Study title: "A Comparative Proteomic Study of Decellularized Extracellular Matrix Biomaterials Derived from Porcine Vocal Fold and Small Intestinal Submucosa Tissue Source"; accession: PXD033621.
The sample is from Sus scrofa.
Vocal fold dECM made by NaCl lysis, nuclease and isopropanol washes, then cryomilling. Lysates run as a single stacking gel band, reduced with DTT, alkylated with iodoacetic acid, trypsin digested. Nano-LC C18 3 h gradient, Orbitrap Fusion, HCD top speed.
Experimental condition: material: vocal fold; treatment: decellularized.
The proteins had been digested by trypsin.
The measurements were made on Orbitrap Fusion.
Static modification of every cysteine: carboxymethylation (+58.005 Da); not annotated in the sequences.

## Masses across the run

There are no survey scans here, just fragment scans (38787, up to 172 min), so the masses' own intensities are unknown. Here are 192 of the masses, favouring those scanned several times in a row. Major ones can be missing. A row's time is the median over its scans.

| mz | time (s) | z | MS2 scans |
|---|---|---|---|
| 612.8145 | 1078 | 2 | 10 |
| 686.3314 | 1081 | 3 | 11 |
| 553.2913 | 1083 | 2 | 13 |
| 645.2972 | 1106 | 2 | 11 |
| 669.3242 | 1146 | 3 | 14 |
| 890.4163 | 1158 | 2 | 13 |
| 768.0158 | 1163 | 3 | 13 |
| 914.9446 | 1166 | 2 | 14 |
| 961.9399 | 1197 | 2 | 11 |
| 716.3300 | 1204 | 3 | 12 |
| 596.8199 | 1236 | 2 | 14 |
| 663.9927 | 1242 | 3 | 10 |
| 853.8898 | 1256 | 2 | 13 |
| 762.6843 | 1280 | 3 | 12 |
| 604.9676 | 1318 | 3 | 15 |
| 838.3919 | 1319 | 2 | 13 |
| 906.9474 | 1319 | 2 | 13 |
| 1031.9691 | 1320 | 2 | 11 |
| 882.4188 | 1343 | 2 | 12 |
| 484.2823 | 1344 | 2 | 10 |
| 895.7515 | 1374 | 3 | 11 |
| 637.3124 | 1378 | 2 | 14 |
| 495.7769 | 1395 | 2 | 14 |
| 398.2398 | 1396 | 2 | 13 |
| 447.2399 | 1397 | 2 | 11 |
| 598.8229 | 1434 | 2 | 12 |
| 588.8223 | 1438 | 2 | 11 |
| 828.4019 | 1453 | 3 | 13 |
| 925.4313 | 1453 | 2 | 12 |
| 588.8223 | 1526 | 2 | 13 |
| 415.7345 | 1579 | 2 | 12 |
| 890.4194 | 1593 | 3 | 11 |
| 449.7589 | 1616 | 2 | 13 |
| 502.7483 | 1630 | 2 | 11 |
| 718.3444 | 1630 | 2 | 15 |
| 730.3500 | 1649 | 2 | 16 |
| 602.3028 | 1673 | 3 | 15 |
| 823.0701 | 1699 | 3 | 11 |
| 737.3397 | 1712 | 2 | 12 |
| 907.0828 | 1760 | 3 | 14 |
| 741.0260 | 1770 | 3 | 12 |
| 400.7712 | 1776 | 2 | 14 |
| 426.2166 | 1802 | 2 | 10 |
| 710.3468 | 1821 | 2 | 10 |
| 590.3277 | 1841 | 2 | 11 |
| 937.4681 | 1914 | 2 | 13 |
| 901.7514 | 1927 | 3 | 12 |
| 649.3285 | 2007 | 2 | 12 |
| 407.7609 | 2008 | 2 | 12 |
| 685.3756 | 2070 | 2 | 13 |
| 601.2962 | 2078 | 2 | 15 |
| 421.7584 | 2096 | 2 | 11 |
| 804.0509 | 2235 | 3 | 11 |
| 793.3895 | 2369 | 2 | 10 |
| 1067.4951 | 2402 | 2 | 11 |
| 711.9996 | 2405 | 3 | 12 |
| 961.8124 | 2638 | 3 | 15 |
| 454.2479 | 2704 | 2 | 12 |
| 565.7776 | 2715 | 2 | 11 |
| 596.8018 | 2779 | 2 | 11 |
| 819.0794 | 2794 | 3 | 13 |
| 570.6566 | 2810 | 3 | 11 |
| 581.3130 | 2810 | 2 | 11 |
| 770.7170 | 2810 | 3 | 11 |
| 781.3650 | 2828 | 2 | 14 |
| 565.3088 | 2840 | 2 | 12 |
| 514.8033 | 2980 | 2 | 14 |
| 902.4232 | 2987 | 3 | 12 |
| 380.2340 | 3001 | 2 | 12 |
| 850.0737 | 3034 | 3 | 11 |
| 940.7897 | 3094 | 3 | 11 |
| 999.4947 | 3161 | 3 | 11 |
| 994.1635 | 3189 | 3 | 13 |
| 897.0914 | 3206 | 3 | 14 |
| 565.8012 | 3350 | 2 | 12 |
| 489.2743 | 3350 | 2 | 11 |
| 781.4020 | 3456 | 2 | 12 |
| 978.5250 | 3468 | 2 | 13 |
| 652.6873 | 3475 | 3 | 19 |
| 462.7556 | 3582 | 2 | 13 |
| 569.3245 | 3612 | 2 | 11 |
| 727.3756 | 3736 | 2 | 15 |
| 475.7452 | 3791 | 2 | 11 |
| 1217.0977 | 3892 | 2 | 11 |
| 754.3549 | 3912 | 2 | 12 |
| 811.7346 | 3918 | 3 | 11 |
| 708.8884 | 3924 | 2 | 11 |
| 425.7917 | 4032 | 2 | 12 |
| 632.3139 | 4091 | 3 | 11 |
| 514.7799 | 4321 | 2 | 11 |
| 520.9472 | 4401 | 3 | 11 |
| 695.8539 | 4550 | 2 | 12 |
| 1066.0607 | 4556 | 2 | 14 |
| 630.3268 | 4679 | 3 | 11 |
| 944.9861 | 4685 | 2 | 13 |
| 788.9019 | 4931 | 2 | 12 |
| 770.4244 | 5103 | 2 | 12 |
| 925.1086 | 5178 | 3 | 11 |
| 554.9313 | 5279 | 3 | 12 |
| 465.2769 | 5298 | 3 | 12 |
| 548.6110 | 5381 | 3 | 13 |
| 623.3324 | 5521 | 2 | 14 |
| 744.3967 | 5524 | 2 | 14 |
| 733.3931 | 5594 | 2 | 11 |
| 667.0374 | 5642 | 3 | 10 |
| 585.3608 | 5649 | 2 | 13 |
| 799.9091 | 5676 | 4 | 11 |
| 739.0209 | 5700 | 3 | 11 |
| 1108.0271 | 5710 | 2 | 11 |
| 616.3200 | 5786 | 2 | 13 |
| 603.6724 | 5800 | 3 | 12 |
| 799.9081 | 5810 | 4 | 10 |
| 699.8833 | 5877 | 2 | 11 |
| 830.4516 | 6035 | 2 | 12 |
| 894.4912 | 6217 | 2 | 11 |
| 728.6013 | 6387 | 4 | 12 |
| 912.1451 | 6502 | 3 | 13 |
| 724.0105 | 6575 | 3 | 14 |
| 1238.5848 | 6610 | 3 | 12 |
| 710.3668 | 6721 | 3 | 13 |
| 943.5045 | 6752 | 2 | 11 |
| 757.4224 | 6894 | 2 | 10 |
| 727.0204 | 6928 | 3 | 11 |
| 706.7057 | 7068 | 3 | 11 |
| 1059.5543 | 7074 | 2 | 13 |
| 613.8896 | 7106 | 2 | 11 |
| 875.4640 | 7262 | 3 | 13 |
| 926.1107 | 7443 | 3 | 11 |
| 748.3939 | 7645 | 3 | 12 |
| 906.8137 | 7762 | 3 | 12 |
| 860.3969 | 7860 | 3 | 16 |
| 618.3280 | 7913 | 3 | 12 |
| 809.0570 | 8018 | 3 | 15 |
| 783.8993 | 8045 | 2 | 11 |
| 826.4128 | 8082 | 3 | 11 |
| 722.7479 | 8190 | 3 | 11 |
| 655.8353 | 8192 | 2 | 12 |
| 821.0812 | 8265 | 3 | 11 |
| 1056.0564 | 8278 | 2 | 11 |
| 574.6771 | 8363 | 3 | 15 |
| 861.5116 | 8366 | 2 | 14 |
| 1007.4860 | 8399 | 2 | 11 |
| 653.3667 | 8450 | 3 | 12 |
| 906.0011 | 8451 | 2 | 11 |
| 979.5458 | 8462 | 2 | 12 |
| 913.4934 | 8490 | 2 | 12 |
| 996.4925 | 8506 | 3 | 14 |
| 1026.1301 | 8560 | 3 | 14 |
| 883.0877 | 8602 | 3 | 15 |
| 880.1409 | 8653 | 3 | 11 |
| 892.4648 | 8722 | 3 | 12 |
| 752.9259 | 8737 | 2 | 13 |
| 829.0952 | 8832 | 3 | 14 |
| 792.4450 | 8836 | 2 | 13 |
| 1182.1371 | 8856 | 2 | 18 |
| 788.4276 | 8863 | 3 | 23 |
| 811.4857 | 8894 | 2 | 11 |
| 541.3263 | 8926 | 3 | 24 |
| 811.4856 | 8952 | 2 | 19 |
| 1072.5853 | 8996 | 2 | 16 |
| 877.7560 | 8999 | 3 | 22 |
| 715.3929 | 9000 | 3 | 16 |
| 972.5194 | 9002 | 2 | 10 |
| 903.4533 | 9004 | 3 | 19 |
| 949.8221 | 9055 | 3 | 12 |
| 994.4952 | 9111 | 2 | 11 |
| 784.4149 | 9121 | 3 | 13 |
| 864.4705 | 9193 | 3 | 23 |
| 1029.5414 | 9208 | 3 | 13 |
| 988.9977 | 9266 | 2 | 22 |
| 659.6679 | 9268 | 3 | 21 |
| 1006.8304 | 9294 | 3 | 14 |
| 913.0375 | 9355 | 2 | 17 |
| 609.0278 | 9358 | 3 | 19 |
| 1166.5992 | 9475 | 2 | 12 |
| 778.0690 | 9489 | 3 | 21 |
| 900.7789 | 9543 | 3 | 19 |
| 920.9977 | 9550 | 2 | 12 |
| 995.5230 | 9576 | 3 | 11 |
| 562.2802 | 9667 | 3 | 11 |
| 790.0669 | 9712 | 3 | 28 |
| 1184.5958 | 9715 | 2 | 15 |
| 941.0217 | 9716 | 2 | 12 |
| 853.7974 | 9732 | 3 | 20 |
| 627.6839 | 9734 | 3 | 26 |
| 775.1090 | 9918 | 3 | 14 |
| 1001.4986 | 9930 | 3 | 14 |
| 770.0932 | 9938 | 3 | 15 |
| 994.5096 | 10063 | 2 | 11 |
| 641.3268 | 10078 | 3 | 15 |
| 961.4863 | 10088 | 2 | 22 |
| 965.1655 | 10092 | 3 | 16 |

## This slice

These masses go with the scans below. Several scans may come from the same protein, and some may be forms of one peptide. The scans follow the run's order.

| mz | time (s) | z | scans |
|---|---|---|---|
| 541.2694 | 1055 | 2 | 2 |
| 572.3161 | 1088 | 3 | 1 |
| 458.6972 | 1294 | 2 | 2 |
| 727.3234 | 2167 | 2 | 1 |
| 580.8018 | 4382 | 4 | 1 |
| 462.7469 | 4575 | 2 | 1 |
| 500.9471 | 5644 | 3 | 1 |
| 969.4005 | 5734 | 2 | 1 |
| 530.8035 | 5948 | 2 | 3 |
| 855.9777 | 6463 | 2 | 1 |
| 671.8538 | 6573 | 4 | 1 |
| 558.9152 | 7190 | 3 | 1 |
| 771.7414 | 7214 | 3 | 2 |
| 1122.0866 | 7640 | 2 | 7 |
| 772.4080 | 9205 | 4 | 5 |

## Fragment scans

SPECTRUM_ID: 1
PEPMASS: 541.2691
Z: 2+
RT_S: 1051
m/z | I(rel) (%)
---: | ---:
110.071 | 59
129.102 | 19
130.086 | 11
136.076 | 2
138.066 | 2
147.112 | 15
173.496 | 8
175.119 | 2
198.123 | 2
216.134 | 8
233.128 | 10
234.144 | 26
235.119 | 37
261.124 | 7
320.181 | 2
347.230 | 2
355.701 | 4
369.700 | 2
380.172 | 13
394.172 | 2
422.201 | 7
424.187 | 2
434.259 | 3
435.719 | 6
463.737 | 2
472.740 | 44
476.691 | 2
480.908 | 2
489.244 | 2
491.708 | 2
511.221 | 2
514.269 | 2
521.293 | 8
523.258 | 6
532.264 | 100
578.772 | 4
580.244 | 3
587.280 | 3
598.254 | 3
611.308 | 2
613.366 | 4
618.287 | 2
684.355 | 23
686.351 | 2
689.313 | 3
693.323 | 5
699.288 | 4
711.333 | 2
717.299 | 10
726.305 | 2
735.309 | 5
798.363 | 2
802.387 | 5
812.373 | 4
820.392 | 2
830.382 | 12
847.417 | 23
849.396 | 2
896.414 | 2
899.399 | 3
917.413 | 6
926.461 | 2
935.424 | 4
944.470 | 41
Identified fragments:
y1 +K: 147.112
y2 +S: 234.144
y3 +I: 347.230
y4 +S: 434.259
y5 +S: 521.293
y6 +Y: 684.355
y7 +Y: 847.417
y8 +P: 944.470
y8^2+: 472.740
b2 +HP: 235.119
b6: 735.309
b8 +IS: 935.424
y1-H2O: 129.102
y1-NH3: 130.086
y2-H2O: 216.134
y8-H2O: 926.461
y8-H2O^2+: 463.737
b3-H2O: 380.172
b6-H2O: 717.299
b7-H2O: 830.382
b8-H2O: 917.413
precursor-H2O^2+: 532.264
internal PY-CO: 233.128
internal PY: 261.124
internal PYY: 424.187
internal PYYS: 511.221
internal PYYSSI: 711.333
immonium H: 110.071
immonium Y: 136.076
Sequence: HPYYSSISK - confident, 99%

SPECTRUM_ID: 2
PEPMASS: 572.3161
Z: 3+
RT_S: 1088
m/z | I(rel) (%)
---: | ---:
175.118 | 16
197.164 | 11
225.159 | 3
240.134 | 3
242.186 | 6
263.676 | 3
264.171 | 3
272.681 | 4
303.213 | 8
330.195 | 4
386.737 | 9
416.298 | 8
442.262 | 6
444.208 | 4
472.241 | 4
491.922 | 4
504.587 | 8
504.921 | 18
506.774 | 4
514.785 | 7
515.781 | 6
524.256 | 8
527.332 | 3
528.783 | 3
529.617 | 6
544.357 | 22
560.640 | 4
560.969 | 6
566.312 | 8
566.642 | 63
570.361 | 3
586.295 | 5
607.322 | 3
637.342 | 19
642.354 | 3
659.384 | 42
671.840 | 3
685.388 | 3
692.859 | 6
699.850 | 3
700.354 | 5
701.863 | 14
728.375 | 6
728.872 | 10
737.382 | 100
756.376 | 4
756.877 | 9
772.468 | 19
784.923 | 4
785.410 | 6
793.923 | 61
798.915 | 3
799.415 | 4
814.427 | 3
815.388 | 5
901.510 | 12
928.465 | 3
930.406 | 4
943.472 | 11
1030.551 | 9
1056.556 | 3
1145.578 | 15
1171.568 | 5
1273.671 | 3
Identified fragments:
y1 +R: 175.118
y2 +K: 303.213
y3 +I: 416.298
y4 +Q: 544.357
y4^2+: 272.681
y7 +YHW: 1030.551
y7^2+: 515.781
b9: 1171.568
b9^2+: 586.295
y4-NH3: 527.332
y4-NH3^2+: 264.171
precursor-H2O^3+: 566.312
precursor-NH3^3+: 566.642
Sequence: HHTVLPYHWQIKR - leaning, 80%; anything else - doubtful, 20%

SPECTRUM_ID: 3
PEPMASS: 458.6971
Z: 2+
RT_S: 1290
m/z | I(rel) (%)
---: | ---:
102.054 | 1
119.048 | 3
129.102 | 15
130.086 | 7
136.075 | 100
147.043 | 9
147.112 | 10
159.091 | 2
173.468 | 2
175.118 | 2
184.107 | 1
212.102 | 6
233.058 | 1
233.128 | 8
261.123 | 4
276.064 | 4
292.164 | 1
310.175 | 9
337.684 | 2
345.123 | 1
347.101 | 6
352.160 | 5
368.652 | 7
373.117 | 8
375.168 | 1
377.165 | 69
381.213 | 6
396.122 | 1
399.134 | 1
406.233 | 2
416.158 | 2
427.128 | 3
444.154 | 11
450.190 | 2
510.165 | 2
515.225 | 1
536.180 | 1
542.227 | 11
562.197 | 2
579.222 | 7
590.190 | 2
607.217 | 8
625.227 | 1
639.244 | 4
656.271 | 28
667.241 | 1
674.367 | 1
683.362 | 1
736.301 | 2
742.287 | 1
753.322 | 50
Identified fragments:
y1 +K: 147.112
y2 +Y: 310.175
y3 +A: 381.213
y4 +C: 542.227
y5 +N: 656.271
y6 +P: 753.322
y6^2+: 377.165
b2 +YP: 261.123
b3 +N: 375.168
b4 +C: 536.180
b5 +A: 607.217
y1-H2O: 129.102
y1-NH3: 130.086
y2-H2O: 292.164
y5-NH3: 639.244
y6-NH3: 736.301
y6-NH3^2+: 368.652
b5-NH3: 590.190
a2: 233.128
a5: 579.222
internal PN-CO: 184.107
internal PN: 212.102
internal CA: 233.058
internal NC: 276.064
internal NCA: 347.101
internal PNC: 373.117
internal CAY: 396.122
internal PNCA: 444.154
internal NCAY: 510.165
immonium Y: 136.075
Sequence: YPNCAYK - confident, 99%

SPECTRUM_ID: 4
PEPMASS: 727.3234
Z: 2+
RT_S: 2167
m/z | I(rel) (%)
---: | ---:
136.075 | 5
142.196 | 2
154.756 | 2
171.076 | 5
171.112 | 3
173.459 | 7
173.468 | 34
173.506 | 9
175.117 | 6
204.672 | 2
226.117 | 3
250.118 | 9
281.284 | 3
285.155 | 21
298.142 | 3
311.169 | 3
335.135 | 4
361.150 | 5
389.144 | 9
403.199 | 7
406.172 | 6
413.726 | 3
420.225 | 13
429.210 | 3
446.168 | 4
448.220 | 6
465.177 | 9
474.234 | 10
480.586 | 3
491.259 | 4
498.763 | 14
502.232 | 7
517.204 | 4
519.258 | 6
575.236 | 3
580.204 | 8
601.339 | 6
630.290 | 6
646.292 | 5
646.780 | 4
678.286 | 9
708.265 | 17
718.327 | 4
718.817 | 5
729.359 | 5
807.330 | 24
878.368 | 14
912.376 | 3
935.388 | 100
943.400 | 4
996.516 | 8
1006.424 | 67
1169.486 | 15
Identified fragments:
y1 +R: 175.117
y3 +CE: 465.177
y4 +D: 580.204
y5 +Q: 708.265
y6 +V: 807.330
y7 +A: 878.368
y8 +G: 935.388
y9 +A: 1006.424
y10 +Y: 1169.486
b2 +LG: 171.112
b3 +N: 285.155
b4 +Y: 448.220
b5 +A: 519.258
b5-NH3: 502.232
b7-NH3: 630.290
b8-NH3: 729.359
a4: 420.225
a5: 491.259
precursor-NH3^2+: 718.817
internal GNY: 335.135
internal GNYA: 406.172
immonium Y: 136.075
Sequence: LGNYAGAVQDCER - confident, 99%

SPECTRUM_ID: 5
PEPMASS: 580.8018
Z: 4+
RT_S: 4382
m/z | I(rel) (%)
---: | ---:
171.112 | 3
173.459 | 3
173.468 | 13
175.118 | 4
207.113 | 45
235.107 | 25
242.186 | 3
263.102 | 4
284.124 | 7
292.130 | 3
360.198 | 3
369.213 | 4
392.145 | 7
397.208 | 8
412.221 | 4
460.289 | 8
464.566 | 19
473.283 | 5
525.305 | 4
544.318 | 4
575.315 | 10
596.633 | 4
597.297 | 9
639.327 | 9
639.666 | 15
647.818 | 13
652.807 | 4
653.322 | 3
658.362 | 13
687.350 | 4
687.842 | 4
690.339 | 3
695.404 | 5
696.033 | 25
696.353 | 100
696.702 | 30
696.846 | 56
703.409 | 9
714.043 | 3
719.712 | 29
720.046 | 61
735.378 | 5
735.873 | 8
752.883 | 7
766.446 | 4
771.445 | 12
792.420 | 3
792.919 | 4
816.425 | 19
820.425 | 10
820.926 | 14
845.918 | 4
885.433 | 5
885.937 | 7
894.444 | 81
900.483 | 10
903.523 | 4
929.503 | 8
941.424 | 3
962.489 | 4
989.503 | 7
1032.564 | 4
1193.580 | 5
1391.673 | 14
Identified fragments:
y1 +R: 175.118
y4 +TIA: 460.289
y5 +D: 575.315
y6 +K: 703.409
y8 +SL: 903.523
y9 +E: 1032.564
y10 +C: 1193.580
y10^2+: 597.297
y11^2+ +T: 647.818
y12 +P: 1391.673
y12^2+: 696.353
y12^3+: 464.566
y13^2+ +L: 752.883
y15^2+ +GE: 845.918
y16^2+ +P: 894.444
y16^3+: 596.633
y17^3+ +K: 639.327
y19^3+ +GL: 696.033
y20^3+ +A: 719.712
b2 +YA: 235.107
b3 +G: 292.130
b8: 816.425
b9 +L: 929.503
y16-H2O^2+: 885.433
y16-NH3^2+: 885.937
a2: 207.113
internal GL: 171.112
internal LK: 242.186
internal PGE: 284.124
internal PGEL: 397.208
internal KPGE: 412.221
y17^3+ M+1: 639.666
y20^3+ M+1: 720.046
Sequence: YAGLKPGELPTCESLKDTIAR - confident, 99%
Apparently also in the isolation window: DFELNALNAR, charge 2, m/z 581.80; its peaks: b2 263.102, y3 360.198, b3 392.145, y4 473.283, y5 544.318, y6 658.362, y7 771.445, y8 900.483

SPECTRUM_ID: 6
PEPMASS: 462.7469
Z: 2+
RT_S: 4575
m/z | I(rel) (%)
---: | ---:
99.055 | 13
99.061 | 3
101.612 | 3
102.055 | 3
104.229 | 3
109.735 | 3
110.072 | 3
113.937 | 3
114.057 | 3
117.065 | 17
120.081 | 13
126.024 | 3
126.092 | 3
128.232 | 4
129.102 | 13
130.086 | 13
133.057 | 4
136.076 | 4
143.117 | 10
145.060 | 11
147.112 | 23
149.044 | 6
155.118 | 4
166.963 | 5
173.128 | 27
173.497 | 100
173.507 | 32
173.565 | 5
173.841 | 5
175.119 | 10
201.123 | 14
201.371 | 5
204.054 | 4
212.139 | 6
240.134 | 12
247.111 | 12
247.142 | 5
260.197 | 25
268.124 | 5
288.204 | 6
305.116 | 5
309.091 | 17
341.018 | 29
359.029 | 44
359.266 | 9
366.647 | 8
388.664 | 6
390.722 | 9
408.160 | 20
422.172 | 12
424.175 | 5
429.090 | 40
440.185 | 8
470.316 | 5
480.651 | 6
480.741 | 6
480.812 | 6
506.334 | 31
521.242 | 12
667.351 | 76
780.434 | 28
Identified fragments:
y1 +K: 147.112
y2 +L: 260.197
y3 +V: 359.266
y4 +F: 506.334
y5 +C: 667.351
y6 +L: 780.434
y6^2+: 390.722
b2 +GS: 145.060
y1-H2O: 129.102
y1-NH3: 130.086
b3-H2O: 240.134
a2: 117.065
internal CFV: 408.160
internal LCF: 422.172
internal LCFV: 521.242
immonium F: 120.081
Sequence: GSLCFVLK - confident, 99%

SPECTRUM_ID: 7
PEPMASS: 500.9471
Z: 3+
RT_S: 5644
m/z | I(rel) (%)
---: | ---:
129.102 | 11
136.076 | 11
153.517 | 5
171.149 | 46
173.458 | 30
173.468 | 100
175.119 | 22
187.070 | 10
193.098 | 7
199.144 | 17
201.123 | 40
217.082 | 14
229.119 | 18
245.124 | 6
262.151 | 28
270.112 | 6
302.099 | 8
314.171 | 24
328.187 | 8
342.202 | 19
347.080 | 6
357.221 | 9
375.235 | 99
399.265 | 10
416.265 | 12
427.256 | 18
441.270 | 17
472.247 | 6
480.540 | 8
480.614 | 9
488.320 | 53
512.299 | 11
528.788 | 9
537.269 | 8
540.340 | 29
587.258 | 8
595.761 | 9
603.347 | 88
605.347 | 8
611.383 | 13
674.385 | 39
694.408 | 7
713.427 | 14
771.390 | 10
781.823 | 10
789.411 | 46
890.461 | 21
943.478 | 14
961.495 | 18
Identified fragments:
y1 +R: 175.119
y2 +S: 262.151
y3 +I: 375.235
y4 +I: 488.320
y5 +D: 603.347
y6 +A: 674.385
y7 +D: 789.411
y8 +T: 890.461
y9 +A: 961.495
b2 +VV: 199.144
b3 +D: 314.171
b4 +L: 427.256
b5 +L: 540.340
b6 +A: 611.383
y2-NH3: 245.124
y3-H2O: 357.221
y9-H2O: 943.478
y9-H2O^2+: 472.247
y10-H2O^2+: 528.788
b7-H2O: 694.408
a2: 171.149
internal DA: 187.070
internal IS: 201.123
internal TD: 217.082
internal DL: 229.119
internal DAD: 302.099
internal VDL: 328.187
internal DLL: 342.202
internal VDLL: 441.270
Sequence: VVDLLATDADIISR - confident, 99%

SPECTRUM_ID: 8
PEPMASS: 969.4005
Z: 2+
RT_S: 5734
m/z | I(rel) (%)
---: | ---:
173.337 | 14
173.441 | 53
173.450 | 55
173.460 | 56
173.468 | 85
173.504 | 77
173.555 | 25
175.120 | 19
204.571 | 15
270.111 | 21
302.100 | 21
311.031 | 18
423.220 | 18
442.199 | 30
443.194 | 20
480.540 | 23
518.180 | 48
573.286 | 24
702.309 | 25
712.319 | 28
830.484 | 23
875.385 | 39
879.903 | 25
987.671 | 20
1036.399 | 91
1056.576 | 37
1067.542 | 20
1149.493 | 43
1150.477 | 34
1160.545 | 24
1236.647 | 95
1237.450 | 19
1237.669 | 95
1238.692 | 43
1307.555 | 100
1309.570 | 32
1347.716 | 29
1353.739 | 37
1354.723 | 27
Identified fragments:
y6: 712.319
y7 +Y: 875.385
y8 +C: 1036.399
y9 +L: 1149.493
y11 +AS: 1307.555
b5: 518.180
y12-NH3^2+: 702.309
b3-H2O: 270.111
internal ADD: 302.100
Sequence: DTADDLASLCYSSDFEK - fairly confident, 90%

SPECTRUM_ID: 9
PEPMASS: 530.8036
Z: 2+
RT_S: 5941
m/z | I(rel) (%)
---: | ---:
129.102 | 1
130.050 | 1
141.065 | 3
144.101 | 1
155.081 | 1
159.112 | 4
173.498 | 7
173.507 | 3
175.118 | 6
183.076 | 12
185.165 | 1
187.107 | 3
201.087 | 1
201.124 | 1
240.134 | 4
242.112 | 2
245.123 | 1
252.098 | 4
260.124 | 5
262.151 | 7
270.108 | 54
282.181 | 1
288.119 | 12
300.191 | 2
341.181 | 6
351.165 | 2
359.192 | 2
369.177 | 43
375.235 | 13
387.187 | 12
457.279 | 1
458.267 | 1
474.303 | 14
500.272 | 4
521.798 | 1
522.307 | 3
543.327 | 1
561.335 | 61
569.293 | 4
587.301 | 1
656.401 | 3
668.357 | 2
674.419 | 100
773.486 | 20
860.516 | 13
Identified fragments:
y1 +R: 175.118
y2 +S: 262.151
y3 +I: 375.235
y4 +V: 474.303
y5 +S: 561.335
y6 +L: 674.419
y7 +V: 773.486
y8 +S: 860.516
b1 +(ac)-S: 130.050
b2 +A: 201.087
b3 +S: 288.119
b4 +V: 387.187
b5 +L: 500.272
b6 +S: 587.301
y2-NH3: 245.123
y4-NH3: 457.279
y5-H2O: 543.327
y6-H2O: 656.401
b2-H2O: 183.076
b3-H2O: 270.108
b4-H2O: 369.177
b6-H2O: 569.293
b7-H2O: 668.357
a3: 260.124
a4: 359.192
precursor-H2O^2+: 521.798
internal SV-CO: 159.112
internal SV: 187.107
internal LS: 201.124
internal SVL-H2O: 282.181
internal SVL: 300.191
Sequence: (ac)-SASVLSVISR - confident, 99%

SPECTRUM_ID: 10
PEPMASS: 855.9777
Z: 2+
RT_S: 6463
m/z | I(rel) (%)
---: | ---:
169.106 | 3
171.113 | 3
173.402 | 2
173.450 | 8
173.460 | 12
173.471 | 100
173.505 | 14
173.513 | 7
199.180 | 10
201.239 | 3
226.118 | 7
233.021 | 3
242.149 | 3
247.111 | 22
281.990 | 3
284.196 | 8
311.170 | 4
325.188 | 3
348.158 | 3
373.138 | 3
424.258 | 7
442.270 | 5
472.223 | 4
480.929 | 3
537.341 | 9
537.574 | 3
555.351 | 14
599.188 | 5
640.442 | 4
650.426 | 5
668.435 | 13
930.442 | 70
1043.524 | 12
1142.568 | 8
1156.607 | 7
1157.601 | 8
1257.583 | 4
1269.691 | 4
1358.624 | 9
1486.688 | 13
Identified fragments:
y8: 930.442
y9 +L: 1043.524
y10 +L: 1156.607
y11 +L: 1269.691
b2 +GI: 171.113
b3 +I: 284.196
b5 +SA: 442.270
b6 +L: 555.351
b7 +L: 668.435
b5-H2O: 424.258
b6-H2O: 537.341
b7-H2O: 650.426
a7: 640.442
y10 M+1: 1157.601
Sequence: GIISALLLPPETEETK - fairly confident, 90%

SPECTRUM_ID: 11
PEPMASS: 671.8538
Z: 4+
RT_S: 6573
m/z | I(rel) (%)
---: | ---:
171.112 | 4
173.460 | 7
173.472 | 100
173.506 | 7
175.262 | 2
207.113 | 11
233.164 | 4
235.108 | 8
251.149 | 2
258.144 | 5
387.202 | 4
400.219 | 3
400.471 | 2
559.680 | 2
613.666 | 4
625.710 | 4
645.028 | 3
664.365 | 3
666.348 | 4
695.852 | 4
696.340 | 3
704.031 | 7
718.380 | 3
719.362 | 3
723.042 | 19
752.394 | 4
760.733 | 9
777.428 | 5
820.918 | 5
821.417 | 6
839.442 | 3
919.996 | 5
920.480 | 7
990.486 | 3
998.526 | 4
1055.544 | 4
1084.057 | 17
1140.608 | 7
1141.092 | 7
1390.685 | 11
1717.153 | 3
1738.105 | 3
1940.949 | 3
Identified fragments:
y6: 718.380
y12: 1390.685
y12^2+: 695.852
y13^2+ +L: 752.394
y14^2+ +H: 820.918
y16^2+ +VV: 919.996
y16^3+: 613.666
y19^2+ +N(deam)GV: 1055.544
y19^3+: 704.031
y20^3+ +G: 723.042
y21^2+ +I: 1140.608
y21^3+: 760.733
b2 +AV: 171.112
b3 +S: 258.144
b21^2+: 1084.057
b4-H2O: 387.202
y14^2+ M+1: 821.417
Sequence: AVSFIGN(deam)GVVVHLPGLFEEAEKNEK - tentative, 40%; anything else - tentative, 60%

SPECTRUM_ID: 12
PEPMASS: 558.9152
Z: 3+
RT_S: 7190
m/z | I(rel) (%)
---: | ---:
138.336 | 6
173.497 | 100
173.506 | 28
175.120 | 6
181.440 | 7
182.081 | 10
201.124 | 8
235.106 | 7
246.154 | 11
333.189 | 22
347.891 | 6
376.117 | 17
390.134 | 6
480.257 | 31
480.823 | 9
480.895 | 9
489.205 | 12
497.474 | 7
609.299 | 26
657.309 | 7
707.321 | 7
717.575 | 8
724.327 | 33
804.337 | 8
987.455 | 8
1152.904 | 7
Identified fragments:
y1 +R: 175.120
y2 +A: 246.154
y3 +S: 333.189
y4 +F: 480.257
y5 +E: 609.299
y6 +D: 724.327
b3 +VCD: 376.117
b4 +L: 489.205
b7 +LSD: 804.337
internal LS: 201.124
internal FS: 235.106
internal CDL: 390.134
Sequence: VCDLLSDFDEFSAR - confident, 99%

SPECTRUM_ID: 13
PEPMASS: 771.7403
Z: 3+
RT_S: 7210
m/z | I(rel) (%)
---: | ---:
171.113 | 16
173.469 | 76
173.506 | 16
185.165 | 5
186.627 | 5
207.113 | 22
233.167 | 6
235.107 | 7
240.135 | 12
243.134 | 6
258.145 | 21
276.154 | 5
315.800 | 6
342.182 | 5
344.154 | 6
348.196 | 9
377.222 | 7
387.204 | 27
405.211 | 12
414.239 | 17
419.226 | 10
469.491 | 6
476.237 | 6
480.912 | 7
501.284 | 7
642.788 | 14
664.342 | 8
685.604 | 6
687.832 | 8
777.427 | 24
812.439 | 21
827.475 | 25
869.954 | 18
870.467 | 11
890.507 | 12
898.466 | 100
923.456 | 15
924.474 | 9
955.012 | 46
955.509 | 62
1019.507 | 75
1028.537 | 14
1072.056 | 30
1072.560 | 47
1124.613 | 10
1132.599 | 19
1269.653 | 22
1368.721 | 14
Identified fragments:
y2 +EK: 276.154
y4 +EA: 476.237
y9: 1019.507
y10 +L: 1132.599
y11 +H: 1269.653
y12 +V: 1368.721
y15^2+ +GVV: 812.439
y16^2+ +N(deam): 869.954
y17^2+ +G: 898.466
y18^2+ +I: 955.012
y19^2+ +F: 1028.537
y20^2+ +S: 1072.056
b2 +AV: 171.113
b3 +S: 258.145
b4 +F: 405.211
b3-H2O: 240.135
b4-H2O: 387.204
internal SF-CO: 207.113
internal SF: 235.107
y18^2+ M+1: 955.509
y20^2+ M+1: 1072.560
Sequence: AVSFIGN(deam)GVVVHLPGLFEEAEK - confident, 98%

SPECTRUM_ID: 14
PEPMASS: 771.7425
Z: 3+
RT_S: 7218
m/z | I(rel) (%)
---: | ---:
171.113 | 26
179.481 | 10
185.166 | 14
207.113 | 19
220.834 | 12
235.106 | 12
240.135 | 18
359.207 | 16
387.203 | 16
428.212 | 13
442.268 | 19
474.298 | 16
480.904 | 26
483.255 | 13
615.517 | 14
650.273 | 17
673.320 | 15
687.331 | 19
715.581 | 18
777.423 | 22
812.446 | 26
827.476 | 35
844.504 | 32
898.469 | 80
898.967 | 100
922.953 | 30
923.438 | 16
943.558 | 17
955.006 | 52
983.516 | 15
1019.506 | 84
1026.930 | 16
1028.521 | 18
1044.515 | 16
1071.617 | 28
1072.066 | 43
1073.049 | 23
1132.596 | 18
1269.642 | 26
The same precursor as scan 13 and at about the same time. The peaks in common include scan 13's y9, y10, y11, y15^2+, y17^2+, y18^2+, y19^2+ and y20^2+.
Identified fragments:
y9: 1019.506
y10 +L: 1132.596
y11 +H: 1269.642
y15^2+: 812.446
y17^2+ +GN(deam): 898.469
y18^2+ +I: 955.006
y19^2+ +F: 1028.521
y20^2+ +S: 1072.066
b2 +AV: 171.113
b3-H2O: 240.135
b4-H2O: 387.203
b7-NH3: 673.320
y17^2+ M+1: 898.967
Sequence: AVSFIGN(deam)GVVVHLPGLFEEAEK - fairly confident, 85%; anything else - doubtful, 15%

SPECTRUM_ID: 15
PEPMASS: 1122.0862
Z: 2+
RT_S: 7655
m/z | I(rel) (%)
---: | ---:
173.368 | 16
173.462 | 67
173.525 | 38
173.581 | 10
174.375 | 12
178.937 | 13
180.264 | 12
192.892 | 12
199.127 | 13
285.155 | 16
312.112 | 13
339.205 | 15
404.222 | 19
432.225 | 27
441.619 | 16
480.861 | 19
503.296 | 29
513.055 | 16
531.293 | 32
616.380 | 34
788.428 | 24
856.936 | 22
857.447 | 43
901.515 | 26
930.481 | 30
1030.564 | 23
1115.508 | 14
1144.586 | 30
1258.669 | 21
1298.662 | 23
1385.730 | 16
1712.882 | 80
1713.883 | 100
Identified fragments:
y4: 503.296
y5 +L: 616.380
y7 +GD: 788.428
y8 +I: 901.515
y9 +E: 1030.564
y10 +N: 1144.586
y12 +QI: 1385.730
y15 +PTE: 1712.882
y15^2+: 856.936
y16^2+ +F: 930.481
b6: 531.293
internal GVGA: 285.155
y15 M+1: 1713.883
Sequence: VGVGAFPTEQINEIGDLLQSR - fairly confident, 90%

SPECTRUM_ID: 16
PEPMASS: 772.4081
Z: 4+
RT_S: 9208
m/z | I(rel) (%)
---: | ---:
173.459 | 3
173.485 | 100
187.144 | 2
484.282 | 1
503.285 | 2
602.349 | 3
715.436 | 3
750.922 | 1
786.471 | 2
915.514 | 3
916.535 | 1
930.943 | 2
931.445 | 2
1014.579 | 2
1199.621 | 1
Identified fragments:
y4: 503.285
y5 +V: 602.349
y6 +I: 715.436
y7 +A: 786.471
y8 +E: 915.514
y9 +V: 1014.579
b19^2+: 930.943
a2: 187.144
b19^2+ M+1: 931.445
Sequence: TLSSISTSTDAASVVHSTDLVVEAIVENLK - tentative, 60%; anything else - tentative, 40%

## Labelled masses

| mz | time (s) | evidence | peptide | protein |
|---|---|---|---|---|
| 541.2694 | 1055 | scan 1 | HPYYSSISK | PGAM2 |
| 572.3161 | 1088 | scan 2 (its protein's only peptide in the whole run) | HHTVLPYHWQIKR (uncertain) | TIPARP, if the peptide is right (rests on one peptide) |
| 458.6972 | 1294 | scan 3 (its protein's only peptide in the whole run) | YPNCAYK | RNASE1 of Bos taurus, a contaminant (rests on one peptide) |
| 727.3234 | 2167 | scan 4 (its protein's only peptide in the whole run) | LGNYAGAVQDCER | SGTA (rests on one peptide) |
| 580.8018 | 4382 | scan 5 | YAGLKPGELPTCESLKDTIAR | PGAM2 |
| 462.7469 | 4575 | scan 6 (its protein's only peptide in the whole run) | GSLCFVLK | Ankyrin-1 (A0A8D1Q6X4) (rests on one peptide) |
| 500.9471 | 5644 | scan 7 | VVDLLATDADIISR | ADSS1 |
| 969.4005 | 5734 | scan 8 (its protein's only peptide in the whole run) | DTADDLASLCYSSDFEK | Glutathione S-transferase (A0A4X1TEX4) (rests on one peptide) |
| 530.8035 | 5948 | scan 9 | (ac)-SASVLSVISR | DAD1 |
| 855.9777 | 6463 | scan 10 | GIISALLLPPETEETK | APOB |
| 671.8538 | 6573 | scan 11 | AVSFIGN(deam)GVVVHLPGLFEEAEKNEK (only a guess) | ADSS1, if the peptide is right |
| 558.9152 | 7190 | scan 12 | VCDLLSDFDEFSAR | ADSS1 |
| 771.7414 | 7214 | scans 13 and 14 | AVSFIGN(deam)GVVVHLPGLFEEAEK | ADSS1 |
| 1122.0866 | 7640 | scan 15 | VGVGAFPTEQINEIGDLLQSR | a variant or close relative of ADSS1 |
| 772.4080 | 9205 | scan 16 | TLSSISTSTDAASVVHSTDLVVEAIVENLK (uncertain) | HADH, if the peptide is right |

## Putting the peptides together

- Scans 1 and 5: 2 peptides of Phosphoglycerate mutase (PGAM2, B5KJG2). These scans cover residues 130-138 and 142-162 of its 253 residues.
- Scans 7, 12, 13, 14 and 15: 4 peptides of Adenylosuccinate synthetase isozyme 1 (ADSS1, A4Z6H0) or of its close relatives. Scan 11 may belong here too.